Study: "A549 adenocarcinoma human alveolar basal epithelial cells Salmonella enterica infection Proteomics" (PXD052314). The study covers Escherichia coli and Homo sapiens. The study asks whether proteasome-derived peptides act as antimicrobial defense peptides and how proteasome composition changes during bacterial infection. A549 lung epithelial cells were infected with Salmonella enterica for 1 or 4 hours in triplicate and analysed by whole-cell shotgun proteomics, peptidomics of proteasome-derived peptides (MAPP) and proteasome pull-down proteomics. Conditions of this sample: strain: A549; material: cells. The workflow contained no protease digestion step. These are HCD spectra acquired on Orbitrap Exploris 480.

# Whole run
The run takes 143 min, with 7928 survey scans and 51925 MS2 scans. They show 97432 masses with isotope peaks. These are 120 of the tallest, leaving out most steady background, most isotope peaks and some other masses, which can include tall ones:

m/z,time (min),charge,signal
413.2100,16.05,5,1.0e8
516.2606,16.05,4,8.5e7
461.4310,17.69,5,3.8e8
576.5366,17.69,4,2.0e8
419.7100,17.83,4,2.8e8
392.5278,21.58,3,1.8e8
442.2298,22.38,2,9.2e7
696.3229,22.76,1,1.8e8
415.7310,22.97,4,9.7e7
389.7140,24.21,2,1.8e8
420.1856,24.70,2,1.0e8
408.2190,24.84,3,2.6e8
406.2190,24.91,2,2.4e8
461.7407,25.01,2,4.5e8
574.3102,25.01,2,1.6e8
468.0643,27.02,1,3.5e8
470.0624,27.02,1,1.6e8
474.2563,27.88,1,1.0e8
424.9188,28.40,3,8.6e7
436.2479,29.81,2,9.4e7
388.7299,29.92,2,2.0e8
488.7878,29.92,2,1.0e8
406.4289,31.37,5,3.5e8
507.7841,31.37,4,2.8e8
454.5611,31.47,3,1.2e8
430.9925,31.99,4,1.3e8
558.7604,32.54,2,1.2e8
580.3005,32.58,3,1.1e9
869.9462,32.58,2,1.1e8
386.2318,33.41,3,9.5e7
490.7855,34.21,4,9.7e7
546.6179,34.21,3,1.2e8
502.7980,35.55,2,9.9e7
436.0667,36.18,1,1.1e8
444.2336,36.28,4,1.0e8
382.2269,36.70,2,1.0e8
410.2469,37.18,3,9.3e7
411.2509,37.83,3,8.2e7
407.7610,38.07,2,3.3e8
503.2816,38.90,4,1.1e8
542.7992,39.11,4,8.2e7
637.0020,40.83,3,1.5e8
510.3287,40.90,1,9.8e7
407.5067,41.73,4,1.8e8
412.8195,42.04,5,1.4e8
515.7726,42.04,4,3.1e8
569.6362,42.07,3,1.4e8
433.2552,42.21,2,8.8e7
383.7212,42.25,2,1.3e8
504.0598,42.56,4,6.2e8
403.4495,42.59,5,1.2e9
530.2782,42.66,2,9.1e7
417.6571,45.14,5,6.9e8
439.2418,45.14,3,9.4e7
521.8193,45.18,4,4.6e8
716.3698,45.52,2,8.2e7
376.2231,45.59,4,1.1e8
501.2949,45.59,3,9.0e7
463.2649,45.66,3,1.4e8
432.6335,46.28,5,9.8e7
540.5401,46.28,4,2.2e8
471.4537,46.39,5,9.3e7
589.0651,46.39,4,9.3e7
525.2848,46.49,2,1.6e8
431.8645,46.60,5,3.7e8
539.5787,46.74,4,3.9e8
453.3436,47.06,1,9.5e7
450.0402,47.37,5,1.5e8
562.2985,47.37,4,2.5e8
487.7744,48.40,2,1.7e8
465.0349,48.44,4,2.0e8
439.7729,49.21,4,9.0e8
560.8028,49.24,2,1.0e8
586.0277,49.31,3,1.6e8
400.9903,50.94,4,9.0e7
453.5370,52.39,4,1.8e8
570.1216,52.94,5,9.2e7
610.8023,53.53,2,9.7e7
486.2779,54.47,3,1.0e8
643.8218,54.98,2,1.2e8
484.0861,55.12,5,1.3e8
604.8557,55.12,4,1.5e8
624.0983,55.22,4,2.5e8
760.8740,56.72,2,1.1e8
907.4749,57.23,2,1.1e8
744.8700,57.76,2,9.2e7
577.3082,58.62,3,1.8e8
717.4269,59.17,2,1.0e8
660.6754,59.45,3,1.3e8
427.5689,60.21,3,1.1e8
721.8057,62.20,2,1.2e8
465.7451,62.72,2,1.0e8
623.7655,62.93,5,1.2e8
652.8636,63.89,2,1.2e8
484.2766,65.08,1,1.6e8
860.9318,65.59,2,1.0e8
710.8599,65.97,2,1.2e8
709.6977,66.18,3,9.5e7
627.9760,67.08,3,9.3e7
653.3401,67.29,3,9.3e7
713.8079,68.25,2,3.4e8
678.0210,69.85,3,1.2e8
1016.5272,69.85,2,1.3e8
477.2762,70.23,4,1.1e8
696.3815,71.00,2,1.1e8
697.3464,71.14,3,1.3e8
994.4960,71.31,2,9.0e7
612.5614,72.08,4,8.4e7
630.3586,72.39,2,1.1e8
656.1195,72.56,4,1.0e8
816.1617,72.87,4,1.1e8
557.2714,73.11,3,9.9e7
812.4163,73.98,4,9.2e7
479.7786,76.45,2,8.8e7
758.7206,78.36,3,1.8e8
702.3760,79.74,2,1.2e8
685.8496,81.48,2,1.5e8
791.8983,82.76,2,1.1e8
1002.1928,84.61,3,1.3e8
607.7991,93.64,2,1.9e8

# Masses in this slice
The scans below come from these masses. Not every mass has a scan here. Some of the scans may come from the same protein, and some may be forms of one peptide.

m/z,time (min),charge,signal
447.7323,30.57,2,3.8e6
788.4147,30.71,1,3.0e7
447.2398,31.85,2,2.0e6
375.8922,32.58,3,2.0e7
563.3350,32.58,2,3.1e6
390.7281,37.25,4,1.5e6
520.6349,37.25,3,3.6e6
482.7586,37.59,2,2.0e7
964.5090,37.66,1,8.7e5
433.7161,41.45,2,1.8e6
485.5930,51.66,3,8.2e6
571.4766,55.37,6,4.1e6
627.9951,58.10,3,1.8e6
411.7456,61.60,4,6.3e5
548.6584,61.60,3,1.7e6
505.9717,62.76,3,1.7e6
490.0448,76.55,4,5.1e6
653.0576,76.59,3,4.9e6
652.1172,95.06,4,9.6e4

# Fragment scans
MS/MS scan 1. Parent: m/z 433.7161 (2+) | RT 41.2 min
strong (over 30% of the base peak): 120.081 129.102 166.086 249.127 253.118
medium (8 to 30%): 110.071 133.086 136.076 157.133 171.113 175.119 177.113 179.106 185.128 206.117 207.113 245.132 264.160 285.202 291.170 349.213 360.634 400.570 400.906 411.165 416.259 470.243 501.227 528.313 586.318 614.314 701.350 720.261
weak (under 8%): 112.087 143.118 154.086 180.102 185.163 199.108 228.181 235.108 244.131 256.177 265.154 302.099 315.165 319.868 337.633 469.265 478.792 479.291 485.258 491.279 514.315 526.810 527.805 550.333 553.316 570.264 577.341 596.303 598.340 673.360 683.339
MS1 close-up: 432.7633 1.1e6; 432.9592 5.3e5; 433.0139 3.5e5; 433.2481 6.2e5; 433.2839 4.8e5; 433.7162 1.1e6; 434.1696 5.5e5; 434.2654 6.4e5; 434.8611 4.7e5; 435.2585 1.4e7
Labelled peaks:
  166.09 y1
  253.12 y2
  315.17 b3
  501.23 b5
  614.31 b6
  701.35 b7
  235.11 y2-H2O
  596.30 b6-H2O
  683.34 b7-H2O
  586.32 a6
  302.10 internal DEG
  120.08 immonium F
Best hit: KADEGISF
Est. probability: 95%
Alternatives: none

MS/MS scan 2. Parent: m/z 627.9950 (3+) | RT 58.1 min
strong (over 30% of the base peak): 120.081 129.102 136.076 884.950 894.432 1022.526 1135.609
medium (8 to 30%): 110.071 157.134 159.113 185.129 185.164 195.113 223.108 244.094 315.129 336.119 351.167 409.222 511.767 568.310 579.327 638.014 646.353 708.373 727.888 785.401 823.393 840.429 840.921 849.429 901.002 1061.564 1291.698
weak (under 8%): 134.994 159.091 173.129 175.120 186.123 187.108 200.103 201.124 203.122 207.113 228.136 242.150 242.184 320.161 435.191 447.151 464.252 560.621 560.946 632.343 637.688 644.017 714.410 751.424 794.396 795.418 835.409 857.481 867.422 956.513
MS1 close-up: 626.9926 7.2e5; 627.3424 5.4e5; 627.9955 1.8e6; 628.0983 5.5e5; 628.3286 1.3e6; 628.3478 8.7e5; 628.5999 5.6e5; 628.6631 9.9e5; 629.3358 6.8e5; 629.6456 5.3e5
Labelled peaks:
  175.12 y1
  409.22 y3
  579.33 y5
  708.37 y6
  823.39 y7
  894.43 y8
  1022.53 y9
  511.77 y9(2+)
  1135.61 y10
  568.31 y10(2+)
  1291.70 y12
  646.35 y12(2+)
  727.89 y13(2+)
  785.40 y14(2+)
  849.43 y15(2+)
  884.95 y16(2+)
  185.13 b2
  840.43 y15-H2O(2+)
  840.92 y15-NH3(2+)
  157.13 a2
  173.13 internal IS-CO
  200.10 internal AQ
  201.12 internal IS
  244.09 internal QD
  315.13 internal AQD
  320.16 internal YGV
  336.12 internal DYG
  435.19 internal DYGV
  120.08 immonium F
  136.08 immonium Y
Best hit: IAQDYGVLKADEGISFR
Est. probability: 99%
Alternatives: none

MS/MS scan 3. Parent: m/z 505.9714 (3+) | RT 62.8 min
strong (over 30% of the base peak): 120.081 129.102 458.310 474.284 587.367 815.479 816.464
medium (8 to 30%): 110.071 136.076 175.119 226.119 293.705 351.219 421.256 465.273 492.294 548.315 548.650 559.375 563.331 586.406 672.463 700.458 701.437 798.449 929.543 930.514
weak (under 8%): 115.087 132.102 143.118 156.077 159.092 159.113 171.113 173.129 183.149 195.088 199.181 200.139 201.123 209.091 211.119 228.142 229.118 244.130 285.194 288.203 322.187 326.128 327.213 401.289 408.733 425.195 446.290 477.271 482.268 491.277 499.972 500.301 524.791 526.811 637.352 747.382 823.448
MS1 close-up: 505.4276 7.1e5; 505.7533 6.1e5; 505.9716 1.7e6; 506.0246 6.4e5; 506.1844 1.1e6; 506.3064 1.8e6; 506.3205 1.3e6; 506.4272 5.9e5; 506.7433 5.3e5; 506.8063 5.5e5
Labelled peaks:
  175.12 y1
  288.20 y2
  401.29 y3
  458.31 y4
  586.41 y5
  293.71 y5(2+)
  701.44 y6
  351.22 y6(2+)
  816.46 y7
  408.73 y7(2+)
  929.54 y8
  465.27 y8(2+)
  327.21 b3
  474.28 b4
  587.37 b5
  700.46 b6
  815.48 b7
  930.51 b8
  285.19 y5-NH3(2+)
  798.45 b7-NH3
  446.29 a4
  559.38 a5
  499.97 parent-H2O(3+)
  500.30 parent-NH3(3+)
  143.12 internal GL-CO
  171.11 internal GL
  201.12 internal ID-CO
  229.12 internal ID
  244.13 internal DK
  120.08 immonium F
Best hit: RGLFIIDDKGILR
Est. probability: 99%
Alternatives: none

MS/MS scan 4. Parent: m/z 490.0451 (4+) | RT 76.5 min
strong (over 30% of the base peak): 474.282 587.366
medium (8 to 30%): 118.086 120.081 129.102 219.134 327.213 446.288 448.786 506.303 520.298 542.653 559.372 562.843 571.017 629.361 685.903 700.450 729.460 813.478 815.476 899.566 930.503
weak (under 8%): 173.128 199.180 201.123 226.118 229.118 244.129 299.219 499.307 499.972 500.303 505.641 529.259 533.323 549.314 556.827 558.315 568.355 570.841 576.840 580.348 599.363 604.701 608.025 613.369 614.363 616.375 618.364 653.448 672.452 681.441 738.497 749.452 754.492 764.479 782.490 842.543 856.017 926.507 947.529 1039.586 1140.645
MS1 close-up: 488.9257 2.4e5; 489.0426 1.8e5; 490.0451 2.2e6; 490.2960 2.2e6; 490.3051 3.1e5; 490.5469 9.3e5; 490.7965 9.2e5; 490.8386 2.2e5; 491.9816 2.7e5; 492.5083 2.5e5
Against scan 3, the neutral mass is about 441.26 Da heavier. The peaks in common include scan 3's b3, b4, b5, b6, b7 and b8. Moved by the same mass, divided by the ion's charge: that scan's y1 to 616.38 (y5 here), y2 to 729.46 (y6 here), y3 to 842.54 (y7 here), y4 to 899.57 (y8 here), y7(2+) to 629.36 (y11(2+) here).
Labelled peaks:
  118.09 y1
  219.13 y2
  616.38 y5
  729.46 y6
  842.54 y7
  899.57 y8
  629.36 y11(2+)
  685.90 y12(2+)
  327.21 b3
  474.28 b4
  587.37 b5
  700.45 b6
  815.48 b7
  930.50 b8
  558.32 b10(2+)
  749.45 b13(2+)
  499.97 b13(3+)
  813.48 b14(2+)
  542.65 b14(3+)
  580.35 b15(3+)
  201.12 y2-H2O
  562.84 y10-H2O(2+)
  549.31 b10-H2O(2+)
  299.22 a3
  446.29 a4
  559.37 a5
  672.45 a6
  229.12 internal ID
  244.13 internal DK
  120.08 immonium F
  500.30 b13(3+) isotope
Best hit: RGLFIIDDKGILRQITV
Est. probability: 99%
Alternatives: none

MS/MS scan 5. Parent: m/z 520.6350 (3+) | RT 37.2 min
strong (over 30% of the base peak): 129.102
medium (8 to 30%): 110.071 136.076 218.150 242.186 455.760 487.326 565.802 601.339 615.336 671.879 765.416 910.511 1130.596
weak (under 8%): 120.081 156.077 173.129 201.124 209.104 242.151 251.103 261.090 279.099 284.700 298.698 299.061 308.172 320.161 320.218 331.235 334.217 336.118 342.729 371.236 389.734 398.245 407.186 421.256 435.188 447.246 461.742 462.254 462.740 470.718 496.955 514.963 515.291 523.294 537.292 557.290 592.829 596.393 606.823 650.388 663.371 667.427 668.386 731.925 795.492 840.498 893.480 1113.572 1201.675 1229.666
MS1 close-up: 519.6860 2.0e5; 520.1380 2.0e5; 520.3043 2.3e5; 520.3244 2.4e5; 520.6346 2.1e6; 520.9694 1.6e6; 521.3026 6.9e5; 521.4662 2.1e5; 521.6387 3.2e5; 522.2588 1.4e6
Labelled peaks:
  218.15 y2
  331.24 y3
  487.33 y5
  650.39 y6
  765.42 y7
  893.48 y8
  447.25 y8(2+)
  731.93 y13(2+)
  596.39 b5
  298.70 b5(2+)
  667.43 b6
  334.22 b6(2+)
  795.49 b7
  398.25 b7(2+)
  910.51 b8
  455.76 b8(2+)
  537.29 b9(2+)
  1130.60 b10
  565.80 b10(2+)
  1229.67 b11
  615.34 b11(2+)
  671.88 b12(2+)
  201.12 y2-NH3
  389.73 b7-NH3(2+)
  1113.57 b10-NH3
  557.29 b10-NH3(2+)
  606.82 b11-NH3(2+)
  663.37 b12-NH3(2+)
  1201.68 a11
  514.96 parent-NH3(3+)
  242.19 internal LK
  251.10 internal DY-CO
  279.10 internal DY
  320.16 internal YGV
  336.12 internal DYG
  435.19 internal DYGV
  136.08 immonium Y
Best hit: PKRTIAQDYGVLKA
Est. probability: 99%
Alternatives: none

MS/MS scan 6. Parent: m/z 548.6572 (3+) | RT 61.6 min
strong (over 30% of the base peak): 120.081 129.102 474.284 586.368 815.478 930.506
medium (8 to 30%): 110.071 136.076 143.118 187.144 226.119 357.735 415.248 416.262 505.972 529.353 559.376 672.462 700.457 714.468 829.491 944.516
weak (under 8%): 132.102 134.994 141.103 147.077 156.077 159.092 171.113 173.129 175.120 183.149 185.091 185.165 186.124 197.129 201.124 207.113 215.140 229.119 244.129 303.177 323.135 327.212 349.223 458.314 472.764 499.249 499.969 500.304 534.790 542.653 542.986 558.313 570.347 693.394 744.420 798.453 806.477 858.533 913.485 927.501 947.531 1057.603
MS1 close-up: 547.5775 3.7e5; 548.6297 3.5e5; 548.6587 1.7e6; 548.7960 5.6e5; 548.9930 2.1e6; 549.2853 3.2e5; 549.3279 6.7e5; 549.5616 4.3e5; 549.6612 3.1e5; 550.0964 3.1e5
Relative to scan 3, the neutral mass is about 128.06 Da heavier. The peaks in common include scan 3's b3, b4, b6, b7 and b8. Moved by the same mass, divided by the ion's charge: that scan's y1 to 303.18 (y2 here), y2 to 416.26 (y3 here), y4 to 586.37 (y5 here), y5 to 714.47 (y6 here), y5(2+) to 357.74 (y6(2+) here).
Labelled peaks:
  147.08 y1
  303.18 y2
  416.26 y3
  586.37 y5
  714.47 y6
  357.74 y6(2+)
  829.49 y7
  415.25 y7(2+)
  944.52 y8
  472.76 y8(2+)
  1057.60 y9
  327.21 b3
  474.28 b4
  700.46 b6
  815.48 b7
  930.51 b8
  558.31 b10(2+)
  349.22 y6-NH3(2+)
  570.35 b5-NH3
  798.45 b7-NH3
  913.49 b8-NH3
  542.65 parent-H2O(3+)
  542.99 parent-NH3(3+)
  143.12 internal GL-CO
  171.11 internal GL
  186.12 internal KG
  201.12 internal ID-CO
  229.12 internal ID
  244.13 internal DK
  120.08 immonium F
Best hit: RGLFIIDDKGILRQ
Est. probability: 99%
Alternatives: none

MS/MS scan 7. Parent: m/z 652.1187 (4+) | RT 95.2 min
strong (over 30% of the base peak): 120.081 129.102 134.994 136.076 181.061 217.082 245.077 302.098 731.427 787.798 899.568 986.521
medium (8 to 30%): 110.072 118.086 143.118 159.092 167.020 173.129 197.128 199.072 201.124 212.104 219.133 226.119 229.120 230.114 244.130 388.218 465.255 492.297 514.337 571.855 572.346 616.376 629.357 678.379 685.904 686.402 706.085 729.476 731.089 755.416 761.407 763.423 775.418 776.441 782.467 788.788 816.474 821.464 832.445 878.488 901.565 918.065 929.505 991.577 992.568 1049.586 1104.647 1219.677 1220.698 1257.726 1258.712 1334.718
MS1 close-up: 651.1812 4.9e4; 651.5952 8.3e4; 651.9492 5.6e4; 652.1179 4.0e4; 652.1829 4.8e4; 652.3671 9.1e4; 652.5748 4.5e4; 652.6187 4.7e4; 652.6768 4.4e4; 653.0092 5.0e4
Compared with scan 4, this peptide measures about 648.29 Da heavier. Shared peaks include scan 4's y1, y2, y5, y8, y11(2+) and y12(2+).
Labelled peaks:
  118.09 y1
  219.13 y2
  616.38 y5
  899.57 y8
  514.34 y9(2+)
  571.86 y10(2+)
  1257.73 y11
  629.36 y11(2+)
  685.90 y12(2+)
  731.09 y19(3+)
  787.80 y21(3+)
  245.08 b2
  302.10 b3
  201.12 y2-H2O
  986.52 b18-H2O(2+)
  217.08 a2
  229.12 internal ID
  244.13 internal DK
  120.08 immonium F
  686.40 y12(2+) isotope
  731.43 y19(3+) isotope
Best hit: DEGISFRGLFIIDDKGILRQITV
Est. probability: 90%
Alternatives: none

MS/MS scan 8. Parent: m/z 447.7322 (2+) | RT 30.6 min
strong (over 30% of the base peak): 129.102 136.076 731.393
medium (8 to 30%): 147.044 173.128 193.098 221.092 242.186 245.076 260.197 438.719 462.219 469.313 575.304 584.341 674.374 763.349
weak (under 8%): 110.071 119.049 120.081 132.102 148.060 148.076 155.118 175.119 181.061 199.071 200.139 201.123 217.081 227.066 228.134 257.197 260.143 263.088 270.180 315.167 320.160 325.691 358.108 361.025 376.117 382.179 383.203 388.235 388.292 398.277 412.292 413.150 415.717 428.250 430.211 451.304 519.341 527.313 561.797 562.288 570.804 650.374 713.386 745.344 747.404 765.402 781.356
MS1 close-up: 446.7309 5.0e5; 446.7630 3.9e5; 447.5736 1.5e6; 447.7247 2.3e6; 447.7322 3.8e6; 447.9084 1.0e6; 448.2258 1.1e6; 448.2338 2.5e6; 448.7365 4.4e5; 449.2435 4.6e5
Labelled peaks:
  148.06 y1
  263.09 y2
  462.22 y4
  575.30 y5
  674.37 y6
  731.39 y7
  221.09 b2
  320.16 b3
  747.40 b7
  245.08 y2-H2O
  713.39 y7-H2O
  193.10 a2
  200.14 internal KA
  242.19 internal LK
  270.18 internal GVL
  315.17 internal KAD
  398.28 internal GVLK
  412.29 internal VLKA
  428.25 internal LKAD
  136.08 immonium Y
Best hit: YGVLKADE
Est. probability: 99%
Alternatives: none

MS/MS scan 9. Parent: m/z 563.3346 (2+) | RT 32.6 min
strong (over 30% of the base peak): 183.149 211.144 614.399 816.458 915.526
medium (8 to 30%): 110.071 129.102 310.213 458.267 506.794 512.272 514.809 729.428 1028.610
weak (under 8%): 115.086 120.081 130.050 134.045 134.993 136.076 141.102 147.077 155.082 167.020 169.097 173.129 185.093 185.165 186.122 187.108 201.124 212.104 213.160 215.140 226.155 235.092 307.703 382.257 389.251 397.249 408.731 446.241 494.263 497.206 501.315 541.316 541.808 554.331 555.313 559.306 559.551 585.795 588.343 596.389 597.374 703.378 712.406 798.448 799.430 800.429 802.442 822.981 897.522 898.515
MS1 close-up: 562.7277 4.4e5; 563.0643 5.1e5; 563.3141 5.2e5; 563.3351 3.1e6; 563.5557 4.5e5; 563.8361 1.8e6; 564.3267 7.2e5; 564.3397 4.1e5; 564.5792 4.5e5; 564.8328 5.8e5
Labelled peaks:
  389.25 y3
  614.40 y5
  307.70 y5(2+)
  729.43 y6
  816.46 y7
  408.73 y7(2+)
  915.53 y8
  458.27 y8(2+)
  1028.61 y9
  514.81 y9(2+)
  211.14 b2
  310.21 b3
  397.25 b4
  512.27 b5
  215.14 y2-H2O
  596.39 y5-H2O
  597.37 y5-NH3
  712.41 y6-NH3
  798.45 y7-H2O
  799.43 y7-NH3
  897.52 y8-H2O
  494.26 b5-H2O
  183.15 a2
  554.33 parent-H2O(2+)
  169.10 internal VS-H2O
  185.17 internal LV-CO
  187.11 internal VS
  213.16 internal LV
  226.16 internal PK
  382.26 internal PKR
Best hit: PLVSDPKRTI
Est. probability: 99%
Alternatives: none

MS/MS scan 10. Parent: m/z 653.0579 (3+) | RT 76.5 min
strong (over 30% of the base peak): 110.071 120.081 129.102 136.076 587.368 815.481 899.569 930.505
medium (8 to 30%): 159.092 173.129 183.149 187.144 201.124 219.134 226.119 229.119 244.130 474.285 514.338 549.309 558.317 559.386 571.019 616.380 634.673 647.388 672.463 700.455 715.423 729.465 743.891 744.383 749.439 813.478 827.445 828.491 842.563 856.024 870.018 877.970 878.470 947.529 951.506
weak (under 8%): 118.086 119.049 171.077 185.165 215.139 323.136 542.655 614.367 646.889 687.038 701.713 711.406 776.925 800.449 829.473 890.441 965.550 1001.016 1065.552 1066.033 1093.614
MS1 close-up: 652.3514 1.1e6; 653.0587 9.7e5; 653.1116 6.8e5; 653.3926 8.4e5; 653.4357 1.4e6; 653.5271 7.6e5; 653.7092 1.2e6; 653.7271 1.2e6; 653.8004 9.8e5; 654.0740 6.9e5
Same neutral mass as scan 4, at another charge and at about the same time. The peaks in common include scan 4's b8, b10(2+), b14(2+), y1, y2, y5, y6 and y8.
Labelled peaks:
  118.09 y1
  219.13 y2
  616.38 y5
  729.47 y6
  899.57 y8
  514.34 y9(2+)
  474.29 b4
  587.37 b5
  700.46 b6
  815.48 b7
  930.51 b8
  558.32 b10(2+)
  813.48 b14(2+)
  870.02 b15(2+)
  201.12 y2-H2O
  549.31 b10-H2O(2+)
  647.39 parent-NH3(3+)
  187.14 internal IT-CO
  215.14 internal IT
  229.12 internal ID
  244.13 internal DK
  120.08 immonium F
Best hit: RGLFIIDDKGILRQITV
Est. probability: 99%
Alternatives: none

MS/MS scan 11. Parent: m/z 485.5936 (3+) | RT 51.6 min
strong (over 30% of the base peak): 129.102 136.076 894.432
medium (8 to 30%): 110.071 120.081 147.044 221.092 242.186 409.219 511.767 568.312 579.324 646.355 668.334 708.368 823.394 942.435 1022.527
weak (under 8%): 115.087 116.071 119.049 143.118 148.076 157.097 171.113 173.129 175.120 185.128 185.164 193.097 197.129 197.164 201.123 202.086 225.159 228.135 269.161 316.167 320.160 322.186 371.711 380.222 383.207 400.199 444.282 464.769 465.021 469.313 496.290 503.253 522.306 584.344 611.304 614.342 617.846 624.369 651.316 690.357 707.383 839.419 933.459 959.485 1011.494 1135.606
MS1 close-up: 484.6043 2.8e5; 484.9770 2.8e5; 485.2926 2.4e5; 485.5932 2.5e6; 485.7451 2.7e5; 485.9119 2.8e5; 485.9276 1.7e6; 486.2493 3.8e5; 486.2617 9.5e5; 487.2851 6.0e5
Against scan 2, this peptide measures about 427.20 Da lighter. Shared peaks include that scan's y6, y7, y8, y9, y9(2+), y10, y10(2+) and y12(2+).
Labelled peaks:
  175.12 y1
  322.19 y2
  409.22 y3
  522.31 y4
  579.32 y5
  708.37 y6
  823.39 y7
  894.43 y8
  1022.53 y9
  511.77 y9(2+)
  1135.61 y10
  568.31 y10(2+)
  617.85 y11(2+)
  646.36 y12(2+)
  221.09 b2
  320.16 b3
  933.46 b9
  690.36 y6-H2O
  503.25 y9-NH3(2+)
  193.10 a2
  129.10 internal GV-CO
  143.12 internal GI-CO
  157.10 internal GV
  171.11 internal GI
  173.13 internal IS-CO
  201.12 internal IS
  242.19 internal LK
  120.08 immonium F
  136.08 immonium Y
Best hit: YGVLKADEGISFR
Est. probability: 99%
Alternatives: none

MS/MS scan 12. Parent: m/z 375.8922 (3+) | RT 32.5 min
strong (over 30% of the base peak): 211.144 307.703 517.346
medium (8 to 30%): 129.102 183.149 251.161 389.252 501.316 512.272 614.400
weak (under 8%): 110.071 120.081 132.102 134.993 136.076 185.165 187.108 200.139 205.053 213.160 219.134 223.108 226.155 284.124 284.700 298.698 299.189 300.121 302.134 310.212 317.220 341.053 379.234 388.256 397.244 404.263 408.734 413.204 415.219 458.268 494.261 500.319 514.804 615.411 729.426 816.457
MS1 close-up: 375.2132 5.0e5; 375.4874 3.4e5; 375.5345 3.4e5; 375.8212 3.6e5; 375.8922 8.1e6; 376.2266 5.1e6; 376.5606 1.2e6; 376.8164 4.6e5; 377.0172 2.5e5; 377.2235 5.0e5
Same neutral mass as scan 9, in a different charge state and at about the same time. Recurring here: scan 9's y3, y5, y5(2+), y6, y7, y7(2+), y8(2+) and y9(2+).
Labelled peaks:
  132.10 y1
  389.25 y3
  517.35 y4
  614.40 y5
  307.70 y5(2+)
  729.43 y6
  816.46 y7
  408.73 y7(2+)
  458.27 y8(2+)
  514.80 y9(2+)
  211.14 b2
  310.21 b3
  397.24 b4
  512.27 b5
  500.32 y4-NH3
  298.70 y5-H2O(2+)
  299.19 y5-NH3(2+)
  379.23 b4-H2O
  494.26 b5-H2O
  183.15 a2
  185.17 internal LV-CO
  187.11 internal VS
  213.16 internal LV
  226.16 internal PK
  284.12 internal VSD-H2O
  300.12 internal SDP
  302.13 internal VSD
  415.22 internal LVSD
Best hit: PLVSDPKRTI
Est. probability: 99%
Alternatives: none

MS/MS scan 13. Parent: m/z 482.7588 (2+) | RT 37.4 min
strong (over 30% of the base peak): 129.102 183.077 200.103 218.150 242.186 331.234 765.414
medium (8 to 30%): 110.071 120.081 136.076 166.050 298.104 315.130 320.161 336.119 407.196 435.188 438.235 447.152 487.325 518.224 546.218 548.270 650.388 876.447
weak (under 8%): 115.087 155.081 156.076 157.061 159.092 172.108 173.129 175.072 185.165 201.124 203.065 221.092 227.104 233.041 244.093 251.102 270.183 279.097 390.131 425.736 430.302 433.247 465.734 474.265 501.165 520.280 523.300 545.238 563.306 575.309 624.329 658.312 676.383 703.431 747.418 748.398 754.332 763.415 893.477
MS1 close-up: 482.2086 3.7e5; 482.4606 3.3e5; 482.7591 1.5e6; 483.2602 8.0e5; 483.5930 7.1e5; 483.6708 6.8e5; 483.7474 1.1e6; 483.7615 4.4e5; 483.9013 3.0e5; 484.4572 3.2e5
Relative to scan 5, this peptide measures about 595.38 Da lighter. The peaks in common include that scan's y2, y3, y5, y6, y7 and y8. Shifted by that mass: scan 5's b8 to 315.13 (b3 here).
Labelled peaks:
  218.15 y2
  331.23 y3
  430.30 y4
  487.33 y5
  650.39 y6
  765.41 y7
  893.48 y8
  200.10 b2
  315.13 b3
  438.24 b8(2+)
  201.12 y2-NH3
  876.45 y8-NH3
  183.08 b2-NH3
  298.10 b3-NH3
  172.11 a2
  221.09 internal YG
  242.19 internal LK
  244.09 internal QD
  251.10 internal DY-CO
  270.18 internal GVL
  279.10 internal DY
  320.16 internal YGV
  336.12 internal DYG
  433.25 internal YGVL
  435.19 internal DYGV
  136.08 immonium Y
Best hit: AQDYGVLKA
Est. probability: 99%
Alternatives: none

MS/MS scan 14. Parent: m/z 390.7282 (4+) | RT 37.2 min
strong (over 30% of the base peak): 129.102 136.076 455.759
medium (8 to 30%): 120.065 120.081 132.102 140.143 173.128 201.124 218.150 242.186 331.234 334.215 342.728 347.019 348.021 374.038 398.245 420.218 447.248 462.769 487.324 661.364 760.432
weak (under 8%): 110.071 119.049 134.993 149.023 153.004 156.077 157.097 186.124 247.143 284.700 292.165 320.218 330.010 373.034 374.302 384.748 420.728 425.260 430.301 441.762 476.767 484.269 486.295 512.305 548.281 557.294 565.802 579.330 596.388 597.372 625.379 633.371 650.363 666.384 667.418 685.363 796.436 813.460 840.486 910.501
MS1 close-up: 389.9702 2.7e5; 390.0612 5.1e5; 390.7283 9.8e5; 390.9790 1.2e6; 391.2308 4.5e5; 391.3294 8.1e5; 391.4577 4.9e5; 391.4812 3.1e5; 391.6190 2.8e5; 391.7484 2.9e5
The same neutral mass as scan 5, in a different charge state and at about the same time. The peaks in common include that scan's b6(2+), b7(2+), b8, b8(2+), b10(2+), y2, y3 and y5.
Labelled peaks:
  218.15 y2
  331.23 y3
  430.30 y4
  487.32 y5
  596.39 b5
  667.42 b6
  334.22 b6(2+)
  398.25 b7(2+)
  910.50 b8
  455.76 b8(2+)
  565.80 b10(2+)
  201.12 y2-NH3
  557.29 b10-NH3(2+)
  129.10 internal GV-CO
  157.10 internal GV
  242.19 internal LK
  136.08 immonium Y
Best hit: PKRTIAQDYGVLKA
Est. probability: 99%
Alternatives: none

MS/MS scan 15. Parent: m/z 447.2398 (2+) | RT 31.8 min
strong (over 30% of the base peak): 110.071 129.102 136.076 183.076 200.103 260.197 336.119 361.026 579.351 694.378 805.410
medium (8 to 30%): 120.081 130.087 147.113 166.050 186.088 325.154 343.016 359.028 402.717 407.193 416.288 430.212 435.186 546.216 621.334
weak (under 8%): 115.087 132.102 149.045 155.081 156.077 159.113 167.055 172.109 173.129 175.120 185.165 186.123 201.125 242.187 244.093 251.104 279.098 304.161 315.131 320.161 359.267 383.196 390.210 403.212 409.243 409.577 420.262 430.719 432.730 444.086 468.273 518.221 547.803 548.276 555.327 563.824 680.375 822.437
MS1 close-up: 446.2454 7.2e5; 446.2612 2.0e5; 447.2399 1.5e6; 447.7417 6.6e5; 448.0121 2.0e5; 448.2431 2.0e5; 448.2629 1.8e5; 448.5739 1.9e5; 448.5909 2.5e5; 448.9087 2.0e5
Against scan 13, the neutral mass is about 71.04 Da lighter. Recurring here: scan 13's b2 and b3. Shifted by that mass: scan 13's y2 to 147.11 (y1 here), y3 to 260.20 (y2 here), y4 to 359.27 (y3 here), y5 to 416.29 (y4 here), y6 to 579.35 (y5 here).
Labelled peaks:
  147.11 y1
  260.20 y2
  359.27 y3
  416.29 y4
  579.35 y5
  694.38 y6
  822.44 y7
  200.10 b2
  315.13 b3
  129.10 y1-H2O
  130.09 y1-NH3
  242.19 y2-H2O
  805.41 y7-NH3
  402.72 y7-H2O(2+)
  403.21 y7-NH3(2+)
  183.08 b2-NH3
  172.11 a2
  244.09 internal QD
  251.10 internal DY-CO
  279.10 internal DY
  320.16 internal YGV
  336.12 internal DYG
  435.19 internal DYGV
  136.08 immonium Y
Best hit: AQDYGVLK
Est. probability: 99%
Alternatives: none

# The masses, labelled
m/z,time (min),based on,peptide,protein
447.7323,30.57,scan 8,YGVLKADE,PRDX1
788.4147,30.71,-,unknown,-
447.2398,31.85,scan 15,AQDYGVLK,PRDX1
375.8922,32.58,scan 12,PLVSDPKRTI,PRDX1
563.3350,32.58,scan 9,PLVSDPKRTI,PRDX1
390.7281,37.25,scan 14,PKRTIAQDYGVLKA,PRDX1
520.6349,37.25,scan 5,PKRTIAQDYGVLKA,PRDX1
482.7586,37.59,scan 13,AQDYGVLKA,PRDX1
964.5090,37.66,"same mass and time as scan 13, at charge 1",AQDYGVLKA,PRDX1
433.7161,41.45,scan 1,KADEGISF,PRDX1
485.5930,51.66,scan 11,YGVLKADEGISFR,PRDX1
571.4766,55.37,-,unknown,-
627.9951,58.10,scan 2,IAQDYGVLKADEGISFR,PRDX1
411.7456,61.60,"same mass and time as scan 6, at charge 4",RGLFIIDDKGILRQ,PRDX1 (or a close relative)
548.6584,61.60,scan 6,RGLFIIDDKGILRQ,PRDX1 (or a close relative)
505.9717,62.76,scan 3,RGLFIIDDKGILR,PRDX1 (or a close relative)
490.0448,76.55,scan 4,RGLFIIDDKGILRQITV,PRDX1
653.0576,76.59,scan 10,RGLFIIDDKGILRQITV,PRDX1
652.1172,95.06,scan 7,DEGISFRGLFIIDDKGILRQITV,PRDX1

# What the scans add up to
- Scans 1, 2, 3, 4, 5, 6, 7, 8, 9, 10, 11, 12, 13, 14 and 15: 12 peptides of Peroxiredoxin-1 (PRDX1, Q06830). These scans cover residues 103-144 of its 199 residues. 2 of the peptides could also come from a close relative.